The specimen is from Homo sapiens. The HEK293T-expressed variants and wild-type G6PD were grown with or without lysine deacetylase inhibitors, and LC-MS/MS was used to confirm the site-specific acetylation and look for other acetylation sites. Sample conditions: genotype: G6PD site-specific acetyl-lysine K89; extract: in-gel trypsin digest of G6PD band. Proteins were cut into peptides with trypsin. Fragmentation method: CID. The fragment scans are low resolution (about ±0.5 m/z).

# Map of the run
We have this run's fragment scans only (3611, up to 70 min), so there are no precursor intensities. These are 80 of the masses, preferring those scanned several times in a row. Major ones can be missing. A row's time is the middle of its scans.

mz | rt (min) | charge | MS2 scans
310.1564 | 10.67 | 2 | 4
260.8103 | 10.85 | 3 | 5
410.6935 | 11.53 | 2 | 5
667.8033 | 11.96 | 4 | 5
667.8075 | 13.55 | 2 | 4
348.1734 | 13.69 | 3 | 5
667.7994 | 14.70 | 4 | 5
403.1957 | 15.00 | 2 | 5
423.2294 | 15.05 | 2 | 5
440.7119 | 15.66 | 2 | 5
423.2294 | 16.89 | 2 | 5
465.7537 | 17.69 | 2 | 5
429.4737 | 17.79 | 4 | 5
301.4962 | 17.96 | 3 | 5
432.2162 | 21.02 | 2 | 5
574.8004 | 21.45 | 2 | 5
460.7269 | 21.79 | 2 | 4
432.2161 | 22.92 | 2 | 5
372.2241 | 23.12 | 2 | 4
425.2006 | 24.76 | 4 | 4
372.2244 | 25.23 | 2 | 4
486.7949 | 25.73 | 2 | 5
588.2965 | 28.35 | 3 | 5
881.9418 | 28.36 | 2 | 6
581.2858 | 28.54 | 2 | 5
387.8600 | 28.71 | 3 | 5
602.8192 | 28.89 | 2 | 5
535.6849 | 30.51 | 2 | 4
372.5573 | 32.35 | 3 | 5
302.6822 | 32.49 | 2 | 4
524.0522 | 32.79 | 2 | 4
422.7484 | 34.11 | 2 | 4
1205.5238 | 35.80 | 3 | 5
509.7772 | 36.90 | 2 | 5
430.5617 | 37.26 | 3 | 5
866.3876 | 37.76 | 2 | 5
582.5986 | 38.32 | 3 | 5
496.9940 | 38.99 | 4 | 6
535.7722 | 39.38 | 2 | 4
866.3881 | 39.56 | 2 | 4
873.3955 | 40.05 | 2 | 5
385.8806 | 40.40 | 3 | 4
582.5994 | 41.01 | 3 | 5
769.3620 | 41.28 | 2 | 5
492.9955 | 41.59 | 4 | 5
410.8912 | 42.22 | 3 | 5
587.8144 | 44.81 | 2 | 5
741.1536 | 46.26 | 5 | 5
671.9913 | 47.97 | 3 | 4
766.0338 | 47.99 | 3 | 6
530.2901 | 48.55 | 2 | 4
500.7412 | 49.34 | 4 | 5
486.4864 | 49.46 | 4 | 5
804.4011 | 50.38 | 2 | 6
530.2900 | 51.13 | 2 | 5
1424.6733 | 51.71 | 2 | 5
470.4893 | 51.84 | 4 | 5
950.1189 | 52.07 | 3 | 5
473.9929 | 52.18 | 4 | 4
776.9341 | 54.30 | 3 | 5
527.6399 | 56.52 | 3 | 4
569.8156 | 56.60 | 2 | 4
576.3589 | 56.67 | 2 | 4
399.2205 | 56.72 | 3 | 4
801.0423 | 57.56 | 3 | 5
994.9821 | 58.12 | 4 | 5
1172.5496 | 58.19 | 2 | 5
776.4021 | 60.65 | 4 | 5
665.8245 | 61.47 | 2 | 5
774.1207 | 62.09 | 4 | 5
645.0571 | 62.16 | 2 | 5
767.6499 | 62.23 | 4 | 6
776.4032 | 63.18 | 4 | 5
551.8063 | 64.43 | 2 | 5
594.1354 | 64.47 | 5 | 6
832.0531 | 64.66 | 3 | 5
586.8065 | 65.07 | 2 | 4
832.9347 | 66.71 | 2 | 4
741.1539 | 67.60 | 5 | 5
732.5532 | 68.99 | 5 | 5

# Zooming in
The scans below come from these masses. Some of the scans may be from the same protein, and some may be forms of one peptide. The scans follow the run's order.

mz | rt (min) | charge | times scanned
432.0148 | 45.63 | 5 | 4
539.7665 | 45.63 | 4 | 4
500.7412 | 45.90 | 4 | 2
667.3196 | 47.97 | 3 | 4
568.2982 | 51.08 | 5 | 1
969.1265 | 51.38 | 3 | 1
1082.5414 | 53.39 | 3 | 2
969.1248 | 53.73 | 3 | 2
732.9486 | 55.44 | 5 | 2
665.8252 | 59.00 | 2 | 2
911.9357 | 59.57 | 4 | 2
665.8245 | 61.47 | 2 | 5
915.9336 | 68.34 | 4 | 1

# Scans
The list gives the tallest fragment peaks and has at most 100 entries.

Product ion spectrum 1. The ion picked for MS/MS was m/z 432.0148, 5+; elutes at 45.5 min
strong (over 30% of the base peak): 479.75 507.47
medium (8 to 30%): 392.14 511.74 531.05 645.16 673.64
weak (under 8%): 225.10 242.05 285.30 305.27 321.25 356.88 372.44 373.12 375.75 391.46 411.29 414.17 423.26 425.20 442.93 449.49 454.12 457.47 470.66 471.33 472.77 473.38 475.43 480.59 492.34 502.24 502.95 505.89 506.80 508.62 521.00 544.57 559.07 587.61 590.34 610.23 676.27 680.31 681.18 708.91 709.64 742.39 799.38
Explained peaks:
ion	m/z
y6++	457.47
y7++	531.05
y8+++	392.14
y9++	645.16
y10++	673.64
y11++	708.91
b2+	242.05
b2-NH3+	225.10
Putative peptide: LQFHDVAGDIFH[+57.0215]QQC[+57.0215]KR, 0.30; else LQFHDVAGDIFHQQC[+57.0215]K[+57.0215]R, 0.25; else LQFHDVAGD[+57.0215]IFHQQC[+57.0215]KR, 0.05
The fragments leave the site open.
From: Glucose-6-phosphate 1-dehydrogenase (G6PD, P11413), if the peptide is right

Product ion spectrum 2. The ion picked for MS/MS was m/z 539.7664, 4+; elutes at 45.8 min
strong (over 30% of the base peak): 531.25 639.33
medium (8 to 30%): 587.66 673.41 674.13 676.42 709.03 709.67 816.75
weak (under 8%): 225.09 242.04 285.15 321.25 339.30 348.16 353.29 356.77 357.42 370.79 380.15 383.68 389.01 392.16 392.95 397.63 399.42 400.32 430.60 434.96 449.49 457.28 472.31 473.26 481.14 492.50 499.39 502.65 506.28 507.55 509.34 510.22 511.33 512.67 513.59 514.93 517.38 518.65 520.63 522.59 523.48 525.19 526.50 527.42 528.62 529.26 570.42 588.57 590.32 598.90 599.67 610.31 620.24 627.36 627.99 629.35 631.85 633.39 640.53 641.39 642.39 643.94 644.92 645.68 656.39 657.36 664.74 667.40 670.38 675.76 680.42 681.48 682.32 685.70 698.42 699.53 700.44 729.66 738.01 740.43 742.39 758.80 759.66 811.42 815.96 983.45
Explained peaks: no ion series assigned
Putative peptide: no confident match

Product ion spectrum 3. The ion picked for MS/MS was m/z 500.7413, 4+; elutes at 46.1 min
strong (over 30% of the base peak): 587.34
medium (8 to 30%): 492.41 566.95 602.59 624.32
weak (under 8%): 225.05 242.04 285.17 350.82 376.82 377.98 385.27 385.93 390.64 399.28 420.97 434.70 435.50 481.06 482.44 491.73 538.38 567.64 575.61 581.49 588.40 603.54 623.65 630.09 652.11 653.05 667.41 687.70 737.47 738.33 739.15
Explained peaks:
ion	m/z
y8++	538.38
y9++	566.95
y10++	602.59
y11++	652.11
y14+++	587.34
b2+	242.04
b6++	399.28
Putative peptide: LQFH[+57.0215]DVAGDIFHQQC[+57.0215]K, 0.45; else LQFHD[+57.0215]VAGDIFHQQC[+57.0215]K, 0.30; else [+57.0215]-LQFHDVAGDIFHQQC[+57.0215]K, 0.10
The fragments leave the site open.
From: Glucose-6-phosphate 1-dehydrogenase (G6PD, P11413)

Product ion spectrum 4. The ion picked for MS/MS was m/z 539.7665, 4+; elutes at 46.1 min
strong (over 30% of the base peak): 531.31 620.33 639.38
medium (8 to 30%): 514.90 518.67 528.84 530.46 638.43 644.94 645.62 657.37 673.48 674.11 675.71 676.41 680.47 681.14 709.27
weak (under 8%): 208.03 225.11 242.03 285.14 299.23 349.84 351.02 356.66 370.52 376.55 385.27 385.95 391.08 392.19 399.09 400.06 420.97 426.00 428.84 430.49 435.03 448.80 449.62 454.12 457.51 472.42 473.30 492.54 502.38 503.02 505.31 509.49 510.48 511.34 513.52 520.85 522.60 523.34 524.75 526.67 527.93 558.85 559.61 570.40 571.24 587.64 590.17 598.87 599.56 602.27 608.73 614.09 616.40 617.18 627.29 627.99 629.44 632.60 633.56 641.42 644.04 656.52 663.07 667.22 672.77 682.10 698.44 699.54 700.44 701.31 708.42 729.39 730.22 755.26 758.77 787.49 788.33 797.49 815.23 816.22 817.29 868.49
Explained peaks:
ion	m/z
y10++	644.94
y11++	680.47
y15+++	639.38
b5+	698.44
b6+	797.49
b5+ iso1	699.54
Putative peptide: LQFH[+57.0215]DVAGDIFHQQC[+57.0215]KR, 0.45; else LQFHD[+57.0215]VAGDIFHQQC[+57.0215]KR, 0.20; else [+57.0215]-LQFHDVAGDIFHQQC[+57.0215]KR, 0.10
The fragments leave the site open.
From: Glucose-6-phosphate 1-dehydrogenase (G6PD, P11413), if the peptide is right

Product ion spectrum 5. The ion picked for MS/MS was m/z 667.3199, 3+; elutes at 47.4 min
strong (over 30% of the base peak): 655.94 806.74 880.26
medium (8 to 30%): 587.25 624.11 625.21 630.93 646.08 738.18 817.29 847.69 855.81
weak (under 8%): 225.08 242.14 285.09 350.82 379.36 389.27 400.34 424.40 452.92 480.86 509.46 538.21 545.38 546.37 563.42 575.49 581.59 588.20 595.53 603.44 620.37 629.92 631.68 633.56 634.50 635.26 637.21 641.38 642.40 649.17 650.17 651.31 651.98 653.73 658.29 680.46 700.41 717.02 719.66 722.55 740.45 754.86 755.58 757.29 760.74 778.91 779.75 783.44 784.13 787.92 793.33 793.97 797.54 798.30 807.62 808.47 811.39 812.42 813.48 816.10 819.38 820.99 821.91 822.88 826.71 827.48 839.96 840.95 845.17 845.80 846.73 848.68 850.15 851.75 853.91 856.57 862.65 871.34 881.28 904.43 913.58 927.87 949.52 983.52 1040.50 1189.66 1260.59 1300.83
Explained peaks: no ion series assigned
Putative peptide: no reliable match

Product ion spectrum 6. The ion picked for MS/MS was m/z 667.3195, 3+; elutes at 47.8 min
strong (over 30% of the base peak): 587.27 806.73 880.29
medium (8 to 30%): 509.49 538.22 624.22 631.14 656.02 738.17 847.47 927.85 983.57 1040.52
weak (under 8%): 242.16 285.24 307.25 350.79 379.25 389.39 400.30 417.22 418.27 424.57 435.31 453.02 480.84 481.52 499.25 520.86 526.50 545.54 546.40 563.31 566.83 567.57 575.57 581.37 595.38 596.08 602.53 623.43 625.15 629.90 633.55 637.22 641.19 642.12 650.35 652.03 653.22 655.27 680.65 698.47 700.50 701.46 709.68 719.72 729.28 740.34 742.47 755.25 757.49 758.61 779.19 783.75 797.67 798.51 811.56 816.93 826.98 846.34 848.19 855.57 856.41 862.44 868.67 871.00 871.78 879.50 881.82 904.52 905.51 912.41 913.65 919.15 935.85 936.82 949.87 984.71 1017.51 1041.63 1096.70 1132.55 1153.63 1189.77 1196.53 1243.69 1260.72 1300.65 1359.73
Explained peaks:
ion	m/z
y4+	563.31
y5+	757.49
y6+	904.52
y7+	1017.51
y7++	509.49
y8++	566.83
y9+	1189.77
y9++	595.38
y10+	1260.72
y10++	631.14
y11+	1359.73
y11++	680.65
y12++	738.17
y13++	806.73
y13+++	538.22
y14++	880.29
y14+++	587.27
b2+	242.16
b3+	389.39
b7+	811.56
b8+	868.67
b9+	983.57
b10+	1096.70
b14++	847.47
b15++	927.85
b5-H2O+	623.43
b5-NH3+ or y15-NH3+++	624.22
y5+ iso1	758.61
y6+ iso1	905.51
b9+ iso1	984.71
Putative peptide: LQFHDVAGDIFH[+57.0215]QQC[+57.0215]K, 0.65; else LQFHDVAGD[+57.0215]IFHQQC[+57.0215]K, 0.05
The fragments leave the site open.
From: Glucose-6-phosphate 1-dehydrogenase (G6PD, P11413), if the peptide is right

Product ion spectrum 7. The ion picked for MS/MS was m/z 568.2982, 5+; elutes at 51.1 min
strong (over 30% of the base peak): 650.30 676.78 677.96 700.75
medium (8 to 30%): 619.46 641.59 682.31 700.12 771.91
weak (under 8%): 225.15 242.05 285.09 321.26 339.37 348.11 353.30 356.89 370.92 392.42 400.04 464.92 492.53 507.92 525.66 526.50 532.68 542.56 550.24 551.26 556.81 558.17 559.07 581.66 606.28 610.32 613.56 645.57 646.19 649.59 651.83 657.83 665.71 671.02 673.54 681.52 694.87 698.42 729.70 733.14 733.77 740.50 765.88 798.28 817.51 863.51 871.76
Explained peaks:
ion	m/z
y11++	729.70
y14+++	619.46
y16+++	676.78
y17+++	700.12
b2+	242.05
b5+	641.59
b12-NH3++ or b12-H2O++	682.31
Putative peptide: LQFHDVAGDIFHQQC[+57.0215]KRNE[+14.0157]LVIR, 0.55; else LQFHDVAGDIFHQQC[+57.0215]K[+14.0157]RNELVIR, 0.10; else LQFHDVAGDIFHQQC[+57.0215]KR[+14.0157]NELVIR, 0.10
The fragments leave the site open.
From: Glucose-6-phosphate 1-dehydrogenase (G6PD, P11413), if the peptide is right

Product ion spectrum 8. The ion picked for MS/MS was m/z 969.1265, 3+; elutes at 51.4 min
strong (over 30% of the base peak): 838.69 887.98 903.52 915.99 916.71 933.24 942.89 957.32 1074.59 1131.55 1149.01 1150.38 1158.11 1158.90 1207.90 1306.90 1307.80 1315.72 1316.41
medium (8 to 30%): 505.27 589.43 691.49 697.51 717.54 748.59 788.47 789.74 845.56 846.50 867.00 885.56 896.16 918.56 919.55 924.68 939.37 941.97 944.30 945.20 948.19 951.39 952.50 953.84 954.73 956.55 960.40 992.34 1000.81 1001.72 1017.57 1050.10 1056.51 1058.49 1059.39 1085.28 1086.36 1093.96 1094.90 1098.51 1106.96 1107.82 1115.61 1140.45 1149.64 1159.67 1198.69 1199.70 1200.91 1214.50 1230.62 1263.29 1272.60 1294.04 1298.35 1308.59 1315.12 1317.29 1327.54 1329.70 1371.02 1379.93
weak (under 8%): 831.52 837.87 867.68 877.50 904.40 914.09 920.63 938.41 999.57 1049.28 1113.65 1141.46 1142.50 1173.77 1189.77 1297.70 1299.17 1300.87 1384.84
Explained peaks:
ion	m/z
y5+	505.27
y6+	691.49
y9+	960.40
y10+	1074.59
y11+	1131.55
y12+	1230.62
y13++	697.51
y17++	896.16
b5+	589.43
b6+	717.54
b7+	788.47
b10+	1115.61
b11+	1214.50
b13+	1384.84
b15++	838.69
b16++	887.98
b17++	916.71
b24++	1294.04
b25++	1329.70
y10-H2O+	1056.51
y11-H2O+	1113.65
b9-NH3+	999.57
b10-NH3+	1098.51
Putative peptide: C[+57.0215]ISEVQANNVVLGQYVGNPDGE[+57.0215]GEATK, 0.40; else C[+57.0215]ISEVQANNVVLGQYVGNPDGEGE[+57.0215]ATK, 0.15; else C[+57.0215]ISEVQANNVVLGQYVGNPD[+57.0215]GEGEATK, 0.15
The fragments leave the site open.
From: Glucose-6-phosphate 1-dehydrogenase (G6PD, P11413), if the peptide is right

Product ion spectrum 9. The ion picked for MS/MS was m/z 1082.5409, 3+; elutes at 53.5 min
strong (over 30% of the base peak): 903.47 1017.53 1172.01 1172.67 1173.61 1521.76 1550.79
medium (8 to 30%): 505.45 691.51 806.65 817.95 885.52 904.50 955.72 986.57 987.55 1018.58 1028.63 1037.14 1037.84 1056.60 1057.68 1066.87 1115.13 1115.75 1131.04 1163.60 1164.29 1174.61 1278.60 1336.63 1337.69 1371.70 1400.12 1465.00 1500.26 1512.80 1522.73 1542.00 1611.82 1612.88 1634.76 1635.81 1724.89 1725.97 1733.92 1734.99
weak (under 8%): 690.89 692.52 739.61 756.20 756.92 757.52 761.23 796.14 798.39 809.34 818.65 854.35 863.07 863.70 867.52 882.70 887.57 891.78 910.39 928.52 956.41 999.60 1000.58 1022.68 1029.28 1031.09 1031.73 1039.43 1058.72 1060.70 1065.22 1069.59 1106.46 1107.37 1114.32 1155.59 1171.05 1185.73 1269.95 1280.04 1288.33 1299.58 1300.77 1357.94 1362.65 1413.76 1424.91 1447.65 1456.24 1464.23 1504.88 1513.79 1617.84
Explained peaks:
ion	m/z
y5+	505.45
y7+	691.51
y9+	903.47
y10+	1017.53
y12+	1173.61
y13+	1336.63
y15+	1521.76
y16+	1634.76
y16++	817.95
y17+	1733.92
y17++	867.52
y20++	1031.09
y21++	1066.87
y22++	1131.04
y25++	1288.33
y27++	1424.91
b7+	887.57
b8+	986.57
b10+	1185.73
b12+	1413.76
b13+	1512.80
b13++	756.92
b14+	1611.82
b14++	806.65
b15+	1724.89
b15++	863.07
b16++	891.78
b17++	955.72
b18++	1037.14
b20++	1115.13
b21++	1172.01
b23++	1278.60
b26++	1400.12
b27++	1464.23
y9-H2O+	885.52
y10-H2O+	999.60
y11-H2O+	1056.60
y12-H2O+	1155.59
y16-NH3+	1617.84
y7+ iso1	692.52
y9+ iso1	904.50
b8+ iso1	987.55
y10+ iso1	1018.58
y11-H2O+ iso1	1057.68
y12+ iso1	1174.61
y13+ iso1	1337.69
b13+ iso1	1513.79
y15+ iso1	1522.73
b14+ iso1	1612.88
y16+ iso1	1635.81
b15+ iso1	1725.97
y17+ iso1	1734.99
Putative peptide: VLK[+57.0215]C[+57.0215]ISEVQANNVVLGQYVGNPDGEGEATK, 0.45; else VLKC[+57.0215]ISE[+57.0215]VQANNVVLGQYVGNPDGEGEATK, 0.15; else [+57.0215]-VLKC[+57.0215]ISEVQANNVVLGQYVGNPDGEGEATK, 0.10
The fragments leave the site open.
From: Glucose-6-phosphate 1-dehydrogenase (G6PD, P11413), if the peptide is right

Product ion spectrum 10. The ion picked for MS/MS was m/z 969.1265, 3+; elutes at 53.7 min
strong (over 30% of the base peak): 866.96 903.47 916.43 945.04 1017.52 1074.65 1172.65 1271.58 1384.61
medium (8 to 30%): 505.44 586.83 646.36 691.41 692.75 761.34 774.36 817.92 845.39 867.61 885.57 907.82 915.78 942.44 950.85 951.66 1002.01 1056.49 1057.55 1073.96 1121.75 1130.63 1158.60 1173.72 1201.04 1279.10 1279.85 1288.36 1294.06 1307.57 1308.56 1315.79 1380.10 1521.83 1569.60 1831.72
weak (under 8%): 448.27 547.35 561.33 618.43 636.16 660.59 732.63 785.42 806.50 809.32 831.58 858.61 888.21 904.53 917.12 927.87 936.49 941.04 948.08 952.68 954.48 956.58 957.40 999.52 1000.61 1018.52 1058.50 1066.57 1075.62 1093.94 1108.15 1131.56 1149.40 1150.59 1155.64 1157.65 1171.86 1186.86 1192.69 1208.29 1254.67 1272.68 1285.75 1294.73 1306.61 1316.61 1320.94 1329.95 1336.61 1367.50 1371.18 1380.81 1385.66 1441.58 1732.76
Explained peaks:
ion	m/z
y4+	448.27
y5+	505.44
y7+	691.41
y8+	806.50
y9+	903.47
y10+	1017.52
y11+	1074.65
y13+	1336.61
y15+	1521.83
y15++	761.34
y16++	817.92
y17++	867.61
y21++	1066.57
y22++	1130.63
b4+	547.35
b5+	646.36
b6+	774.36
b7+	845.39
b10+	1172.65
b11+	1271.58
b12+	1384.61
b14+	1569.60
b14++	785.42
b15+	1732.76
b15++	866.96
b16+	1831.72
b16++	916.43
b17++	945.04
b18++	1002.01
b20++	1108.15
b22++	1201.04
b24++	1294.06
b26++	1380.10
y9-H2O+	885.57
y10-H2O+	999.52
y22-H2O++	1121.75
b8-NH3+	942.44
b11-NH3+	1254.67
b9-NH3+ or y11-H2O+	1056.49
y11-NH3+ or y21-H2O++	1057.55
y9+ iso1	904.53
y10+ iso1	1018.52
y11+ iso1	1075.62
b11+ iso1	1272.68
b12+ iso1	1385.66
Putative peptide: C[+57.0215]ISE[+57.0215]VQANNVVLGQYVGNPDGEGEATK, 0.60; else [+57.0215]-C[+57.0215]ISEVQANNVVLGQYVGNPDGEGEATK, 0.10
The fragments leave the site open.
From: Glucose-6-phosphate 1-dehydrogenase (G6PD, P11413), if the peptide is right

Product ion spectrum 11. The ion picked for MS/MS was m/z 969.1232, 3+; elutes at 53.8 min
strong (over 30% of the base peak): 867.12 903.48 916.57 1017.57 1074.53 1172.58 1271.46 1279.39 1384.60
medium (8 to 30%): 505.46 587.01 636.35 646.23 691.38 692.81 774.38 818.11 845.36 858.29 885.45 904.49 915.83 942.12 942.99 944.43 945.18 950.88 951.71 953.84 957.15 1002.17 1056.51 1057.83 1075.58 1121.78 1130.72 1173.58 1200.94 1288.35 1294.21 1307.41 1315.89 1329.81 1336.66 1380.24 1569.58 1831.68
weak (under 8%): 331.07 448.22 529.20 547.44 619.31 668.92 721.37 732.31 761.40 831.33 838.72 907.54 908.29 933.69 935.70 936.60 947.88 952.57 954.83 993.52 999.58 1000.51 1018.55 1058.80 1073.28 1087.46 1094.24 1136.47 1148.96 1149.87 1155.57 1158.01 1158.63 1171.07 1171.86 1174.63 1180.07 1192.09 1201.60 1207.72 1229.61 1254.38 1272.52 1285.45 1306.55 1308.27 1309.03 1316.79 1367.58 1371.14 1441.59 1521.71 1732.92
Explained peaks:
ion	m/z
y4+	448.22
y5+	505.46
y7+	691.38
y9+	903.48
y10+	1017.57
y11+	1074.53
y13+	1336.66
y13++	668.92
y15+	1521.71
y15++	761.40
y16++	818.11
y22++	1130.72
y23++	1180.07
y25++	1288.35
b2+	331.07
b4+	547.44
b5+	646.23
b6+	774.38
b7+	845.36
b10+	1172.58
b11+	1271.46
b11++	636.35
b12+	1384.60
b13+	1441.59
b13++	721.37
b14+	1569.58
b15+	1732.92
b15++	867.12
b16++	916.57
b17++	945.18
b18++	1002.17
b22++	1200.94
b23++	1229.61
b24++	1294.21
b25++	1329.81
b26++	1380.24
y9-H2O+	885.45
y10-NH3+	1000.51
y22-H2O++	1121.78
y25-H2O++	1279.39
b4-H2O+	529.20
b22-H2O++	1192.09
b26-H2O++	1371.14
b9-NH3+ or y11-H2O+	1056.51
y9+ iso1	904.49
y10+ iso1	1018.55
y11+ iso1	1075.58
b11+ iso1	1272.52
Putative peptide: [+57.0215]-C[+57.0215]ISEVQANNVVLGQYVGNPDGEGEATK, 0.35; else C[+57.0215]ISE[+57.0215]VQANNVVLGQYVGNPDGEGEATK, 0.35
The fragments leave the site open.
From: Glucose-6-phosphate 1-dehydrogenase (G6PD, P11413), if the peptide is right

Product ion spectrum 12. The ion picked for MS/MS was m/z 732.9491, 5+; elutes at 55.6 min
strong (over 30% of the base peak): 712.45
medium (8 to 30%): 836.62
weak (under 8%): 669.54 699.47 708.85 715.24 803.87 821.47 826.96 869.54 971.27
Explained peaks: no ion series assigned
Putative peptide: no peptide assigned

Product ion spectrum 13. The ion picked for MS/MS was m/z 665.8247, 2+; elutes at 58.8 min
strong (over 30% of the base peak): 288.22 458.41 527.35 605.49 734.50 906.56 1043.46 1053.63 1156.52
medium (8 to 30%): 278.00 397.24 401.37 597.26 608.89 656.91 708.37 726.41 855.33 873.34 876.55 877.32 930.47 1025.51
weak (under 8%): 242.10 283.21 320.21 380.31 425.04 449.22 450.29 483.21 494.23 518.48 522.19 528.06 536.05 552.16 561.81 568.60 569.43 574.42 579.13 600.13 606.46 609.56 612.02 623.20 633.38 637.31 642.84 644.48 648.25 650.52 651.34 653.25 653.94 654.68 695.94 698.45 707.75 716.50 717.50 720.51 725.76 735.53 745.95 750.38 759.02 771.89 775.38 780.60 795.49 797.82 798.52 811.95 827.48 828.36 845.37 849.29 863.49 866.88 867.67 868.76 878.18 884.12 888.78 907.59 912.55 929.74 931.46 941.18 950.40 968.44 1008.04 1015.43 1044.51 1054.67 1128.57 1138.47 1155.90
Explained peaks:
ion	m/z
y2+	288.22
y3+	401.37
y4+	458.41
y5+	605.49
y6+	734.50
y7+	906.56
y8+	1053.63
y8++	527.35
y9++	608.89
b3+	278.00
b5+	597.26
b6+	726.41
b7+	873.34
b8+	930.47
b9+	1043.46
b10+	1156.52
y6-H2O+	716.50
b6-H2O+	708.37
b7-H2O+	855.33
b9-H2O+	1025.51
a4+	397.24
precursor-H2O++	656.91
y5+ iso1	606.46
y6+ iso1	735.53
y7+ iso1	907.59
b8+ iso1	931.46
b9+ iso1	1044.51
y8+ iso1	1054.67
Putative peptide: GGYFD[+57.0215]EFGIIR, 0.75
From: Glucose-6-phosphate 1-dehydrogenase (G6PD, P11413), if the peptide is right

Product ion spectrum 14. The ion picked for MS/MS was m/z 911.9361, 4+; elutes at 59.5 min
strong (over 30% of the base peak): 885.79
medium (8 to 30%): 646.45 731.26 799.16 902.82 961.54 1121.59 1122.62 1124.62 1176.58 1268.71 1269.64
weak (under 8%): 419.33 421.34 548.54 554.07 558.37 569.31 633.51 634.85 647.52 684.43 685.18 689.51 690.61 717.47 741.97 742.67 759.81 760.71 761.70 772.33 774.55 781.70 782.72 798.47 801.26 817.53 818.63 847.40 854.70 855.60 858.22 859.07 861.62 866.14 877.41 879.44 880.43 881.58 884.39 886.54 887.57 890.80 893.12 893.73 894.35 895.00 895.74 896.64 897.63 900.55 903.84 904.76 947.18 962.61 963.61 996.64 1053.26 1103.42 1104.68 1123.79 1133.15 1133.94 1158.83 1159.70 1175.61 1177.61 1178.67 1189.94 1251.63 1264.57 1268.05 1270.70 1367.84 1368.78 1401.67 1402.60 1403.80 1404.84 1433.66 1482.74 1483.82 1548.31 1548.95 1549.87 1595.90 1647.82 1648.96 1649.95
Explained peaks:
ion	m/z
y5+	646.45
y13+	1433.66
y17++	947.18
y18++	996.64
y20++	1133.15
b27++	1549.87
y16-H2O++ or y16-NH3++	902.82
y5+ iso1	647.52
Putative peptide: DVMQNH[+57.0215]LLQMLC[+57.0215]LVAMEKPASTNSDDVRDEK, 0.25; else DVMQNHLLQM[+57.0215]LC[+57.0215]LVAMEKPASTNSDDVRDEK, 0.15; else DVM[+57.0215]QNHLLQMLC[+57.0215]LVAMEKPASTNSDDVRDEK, 0.10; else D[+57.0215]VMQNHLLQMLC[+57.0215]LVAMEKPASTNSDDVRDEK, 0.10
The fragments leave the site open.
From: Glucose-6-phosphate 1-dehydrogenase (G6PD, P11413), if the peptide is right

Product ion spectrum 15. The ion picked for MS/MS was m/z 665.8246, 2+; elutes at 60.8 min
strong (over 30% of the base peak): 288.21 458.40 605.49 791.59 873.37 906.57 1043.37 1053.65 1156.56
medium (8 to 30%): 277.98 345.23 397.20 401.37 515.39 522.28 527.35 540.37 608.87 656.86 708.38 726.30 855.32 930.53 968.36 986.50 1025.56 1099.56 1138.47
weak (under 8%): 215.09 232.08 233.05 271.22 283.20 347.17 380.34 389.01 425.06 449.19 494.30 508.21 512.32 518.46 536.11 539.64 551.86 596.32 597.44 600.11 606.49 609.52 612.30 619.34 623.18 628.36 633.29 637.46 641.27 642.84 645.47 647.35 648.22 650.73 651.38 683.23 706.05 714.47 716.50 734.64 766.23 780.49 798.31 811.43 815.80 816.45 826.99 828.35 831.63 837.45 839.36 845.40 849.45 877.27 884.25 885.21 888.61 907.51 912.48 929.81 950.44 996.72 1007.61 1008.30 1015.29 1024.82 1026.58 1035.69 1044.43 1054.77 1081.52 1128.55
Explained peaks:
ion	m/z
y2+	288.21
y3+	401.37
y4+	458.40
y5+	605.49
y6+	791.59
y7+	906.57
y8+	1053.65
y8++	527.35
y9++	608.87
b5+	540.37
b6+	726.30
b7+	873.37
b8+	930.53
b9+	1043.37
b10+	1156.56
y8-H2O+	1035.69
b5-H2O+	522.28
b6-H2O+	708.38
b7-H2O+	855.32
b8-H2O+	912.48
b9-H2O+	1025.56
a4+	397.20
a5+	512.32
a7+	845.40
precursor-H2O++	656.86
y5+ iso1	606.49
y7+ iso1	907.51
b9-H2O+ iso1	1026.58
b9+ iso1	1044.43
y8+ iso1	1054.77
Putative peptide: GGYFDE[+57.0215]FGIIR, 0.70; else GGYFD[+57.0215]EFGIIR, 0.05
The fragments leave the site open.
From: Glucose-6-phosphate 1-dehydrogenase (G6PD, P11413), if the peptide is right

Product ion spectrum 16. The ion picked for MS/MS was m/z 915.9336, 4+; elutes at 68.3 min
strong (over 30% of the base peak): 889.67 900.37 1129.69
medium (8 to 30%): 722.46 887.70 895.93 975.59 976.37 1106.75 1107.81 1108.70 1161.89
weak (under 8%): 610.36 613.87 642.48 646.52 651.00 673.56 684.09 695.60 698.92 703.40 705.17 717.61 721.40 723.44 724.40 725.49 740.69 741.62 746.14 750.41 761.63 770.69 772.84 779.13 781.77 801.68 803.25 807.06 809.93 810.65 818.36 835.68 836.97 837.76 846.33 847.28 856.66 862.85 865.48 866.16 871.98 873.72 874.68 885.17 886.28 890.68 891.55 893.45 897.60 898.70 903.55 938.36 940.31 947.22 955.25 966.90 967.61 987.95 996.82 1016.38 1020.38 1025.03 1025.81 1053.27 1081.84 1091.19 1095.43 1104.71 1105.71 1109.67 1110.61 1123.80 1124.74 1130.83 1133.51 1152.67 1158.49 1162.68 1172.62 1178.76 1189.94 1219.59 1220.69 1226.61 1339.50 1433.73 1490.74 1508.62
Explained peaks: no ion series assigned
Putative peptide: unassigned

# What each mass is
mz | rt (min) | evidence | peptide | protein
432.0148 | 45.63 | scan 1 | LQFHDVAGDIFH[+57.0215]QQC[+57.0215]KR (only a guess) | G6PD, if the peptide is right
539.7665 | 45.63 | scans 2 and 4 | LQFH[+57.0215]DVAGDIFHQQC[+57.0215]KR (only a guess) | G6PD, if the peptide is right
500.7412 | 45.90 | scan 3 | LQFH[+57.0215]DVAGDIFHQQC[+57.0215]K (site uncertain) | G6PD
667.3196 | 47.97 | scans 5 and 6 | LQFHDVAGDIFH[+57.0215]QQC[+57.0215]K (uncertain) | G6PD, if the peptide is right
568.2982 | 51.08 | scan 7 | LQFHDVAGDIFHQQC[+57.0215]KRNE[+14.0157]LVIR (uncertain) | G6PD, if the peptide is right
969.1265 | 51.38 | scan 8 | C[+57.0215]ISEVQANNVVLGQYVGNPDGE[+57.0215]GEATK (only a guess) | G6PD, if the peptide is right
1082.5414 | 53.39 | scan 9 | VLK[+57.0215]C[+57.0215]ISEVQANNVVLGQYVGNPDGEGEATK (only a guess) | G6PD, if the peptide is right
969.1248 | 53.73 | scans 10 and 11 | C[+57.0215]ISE[+57.0215]VQANNVVLGQYVGNPDGEGEATK (uncertain) | G6PD, if the peptide is right
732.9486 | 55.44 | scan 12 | unknown | -
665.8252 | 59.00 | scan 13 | GGYFD[+57.0215]EFGIIR (uncertain) | G6PD, if the peptide is right
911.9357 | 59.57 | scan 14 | DVMQNH[+57.0215]LLQMLC[+57.0215]LVAMEKPASTNSDDVRDEK (only a guess) | G6PD, if the peptide is right
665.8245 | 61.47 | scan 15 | GGYFDE[+57.0215]FGIIR (uncertain) | G6PD, if the peptide is right
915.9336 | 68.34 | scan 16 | unknown | -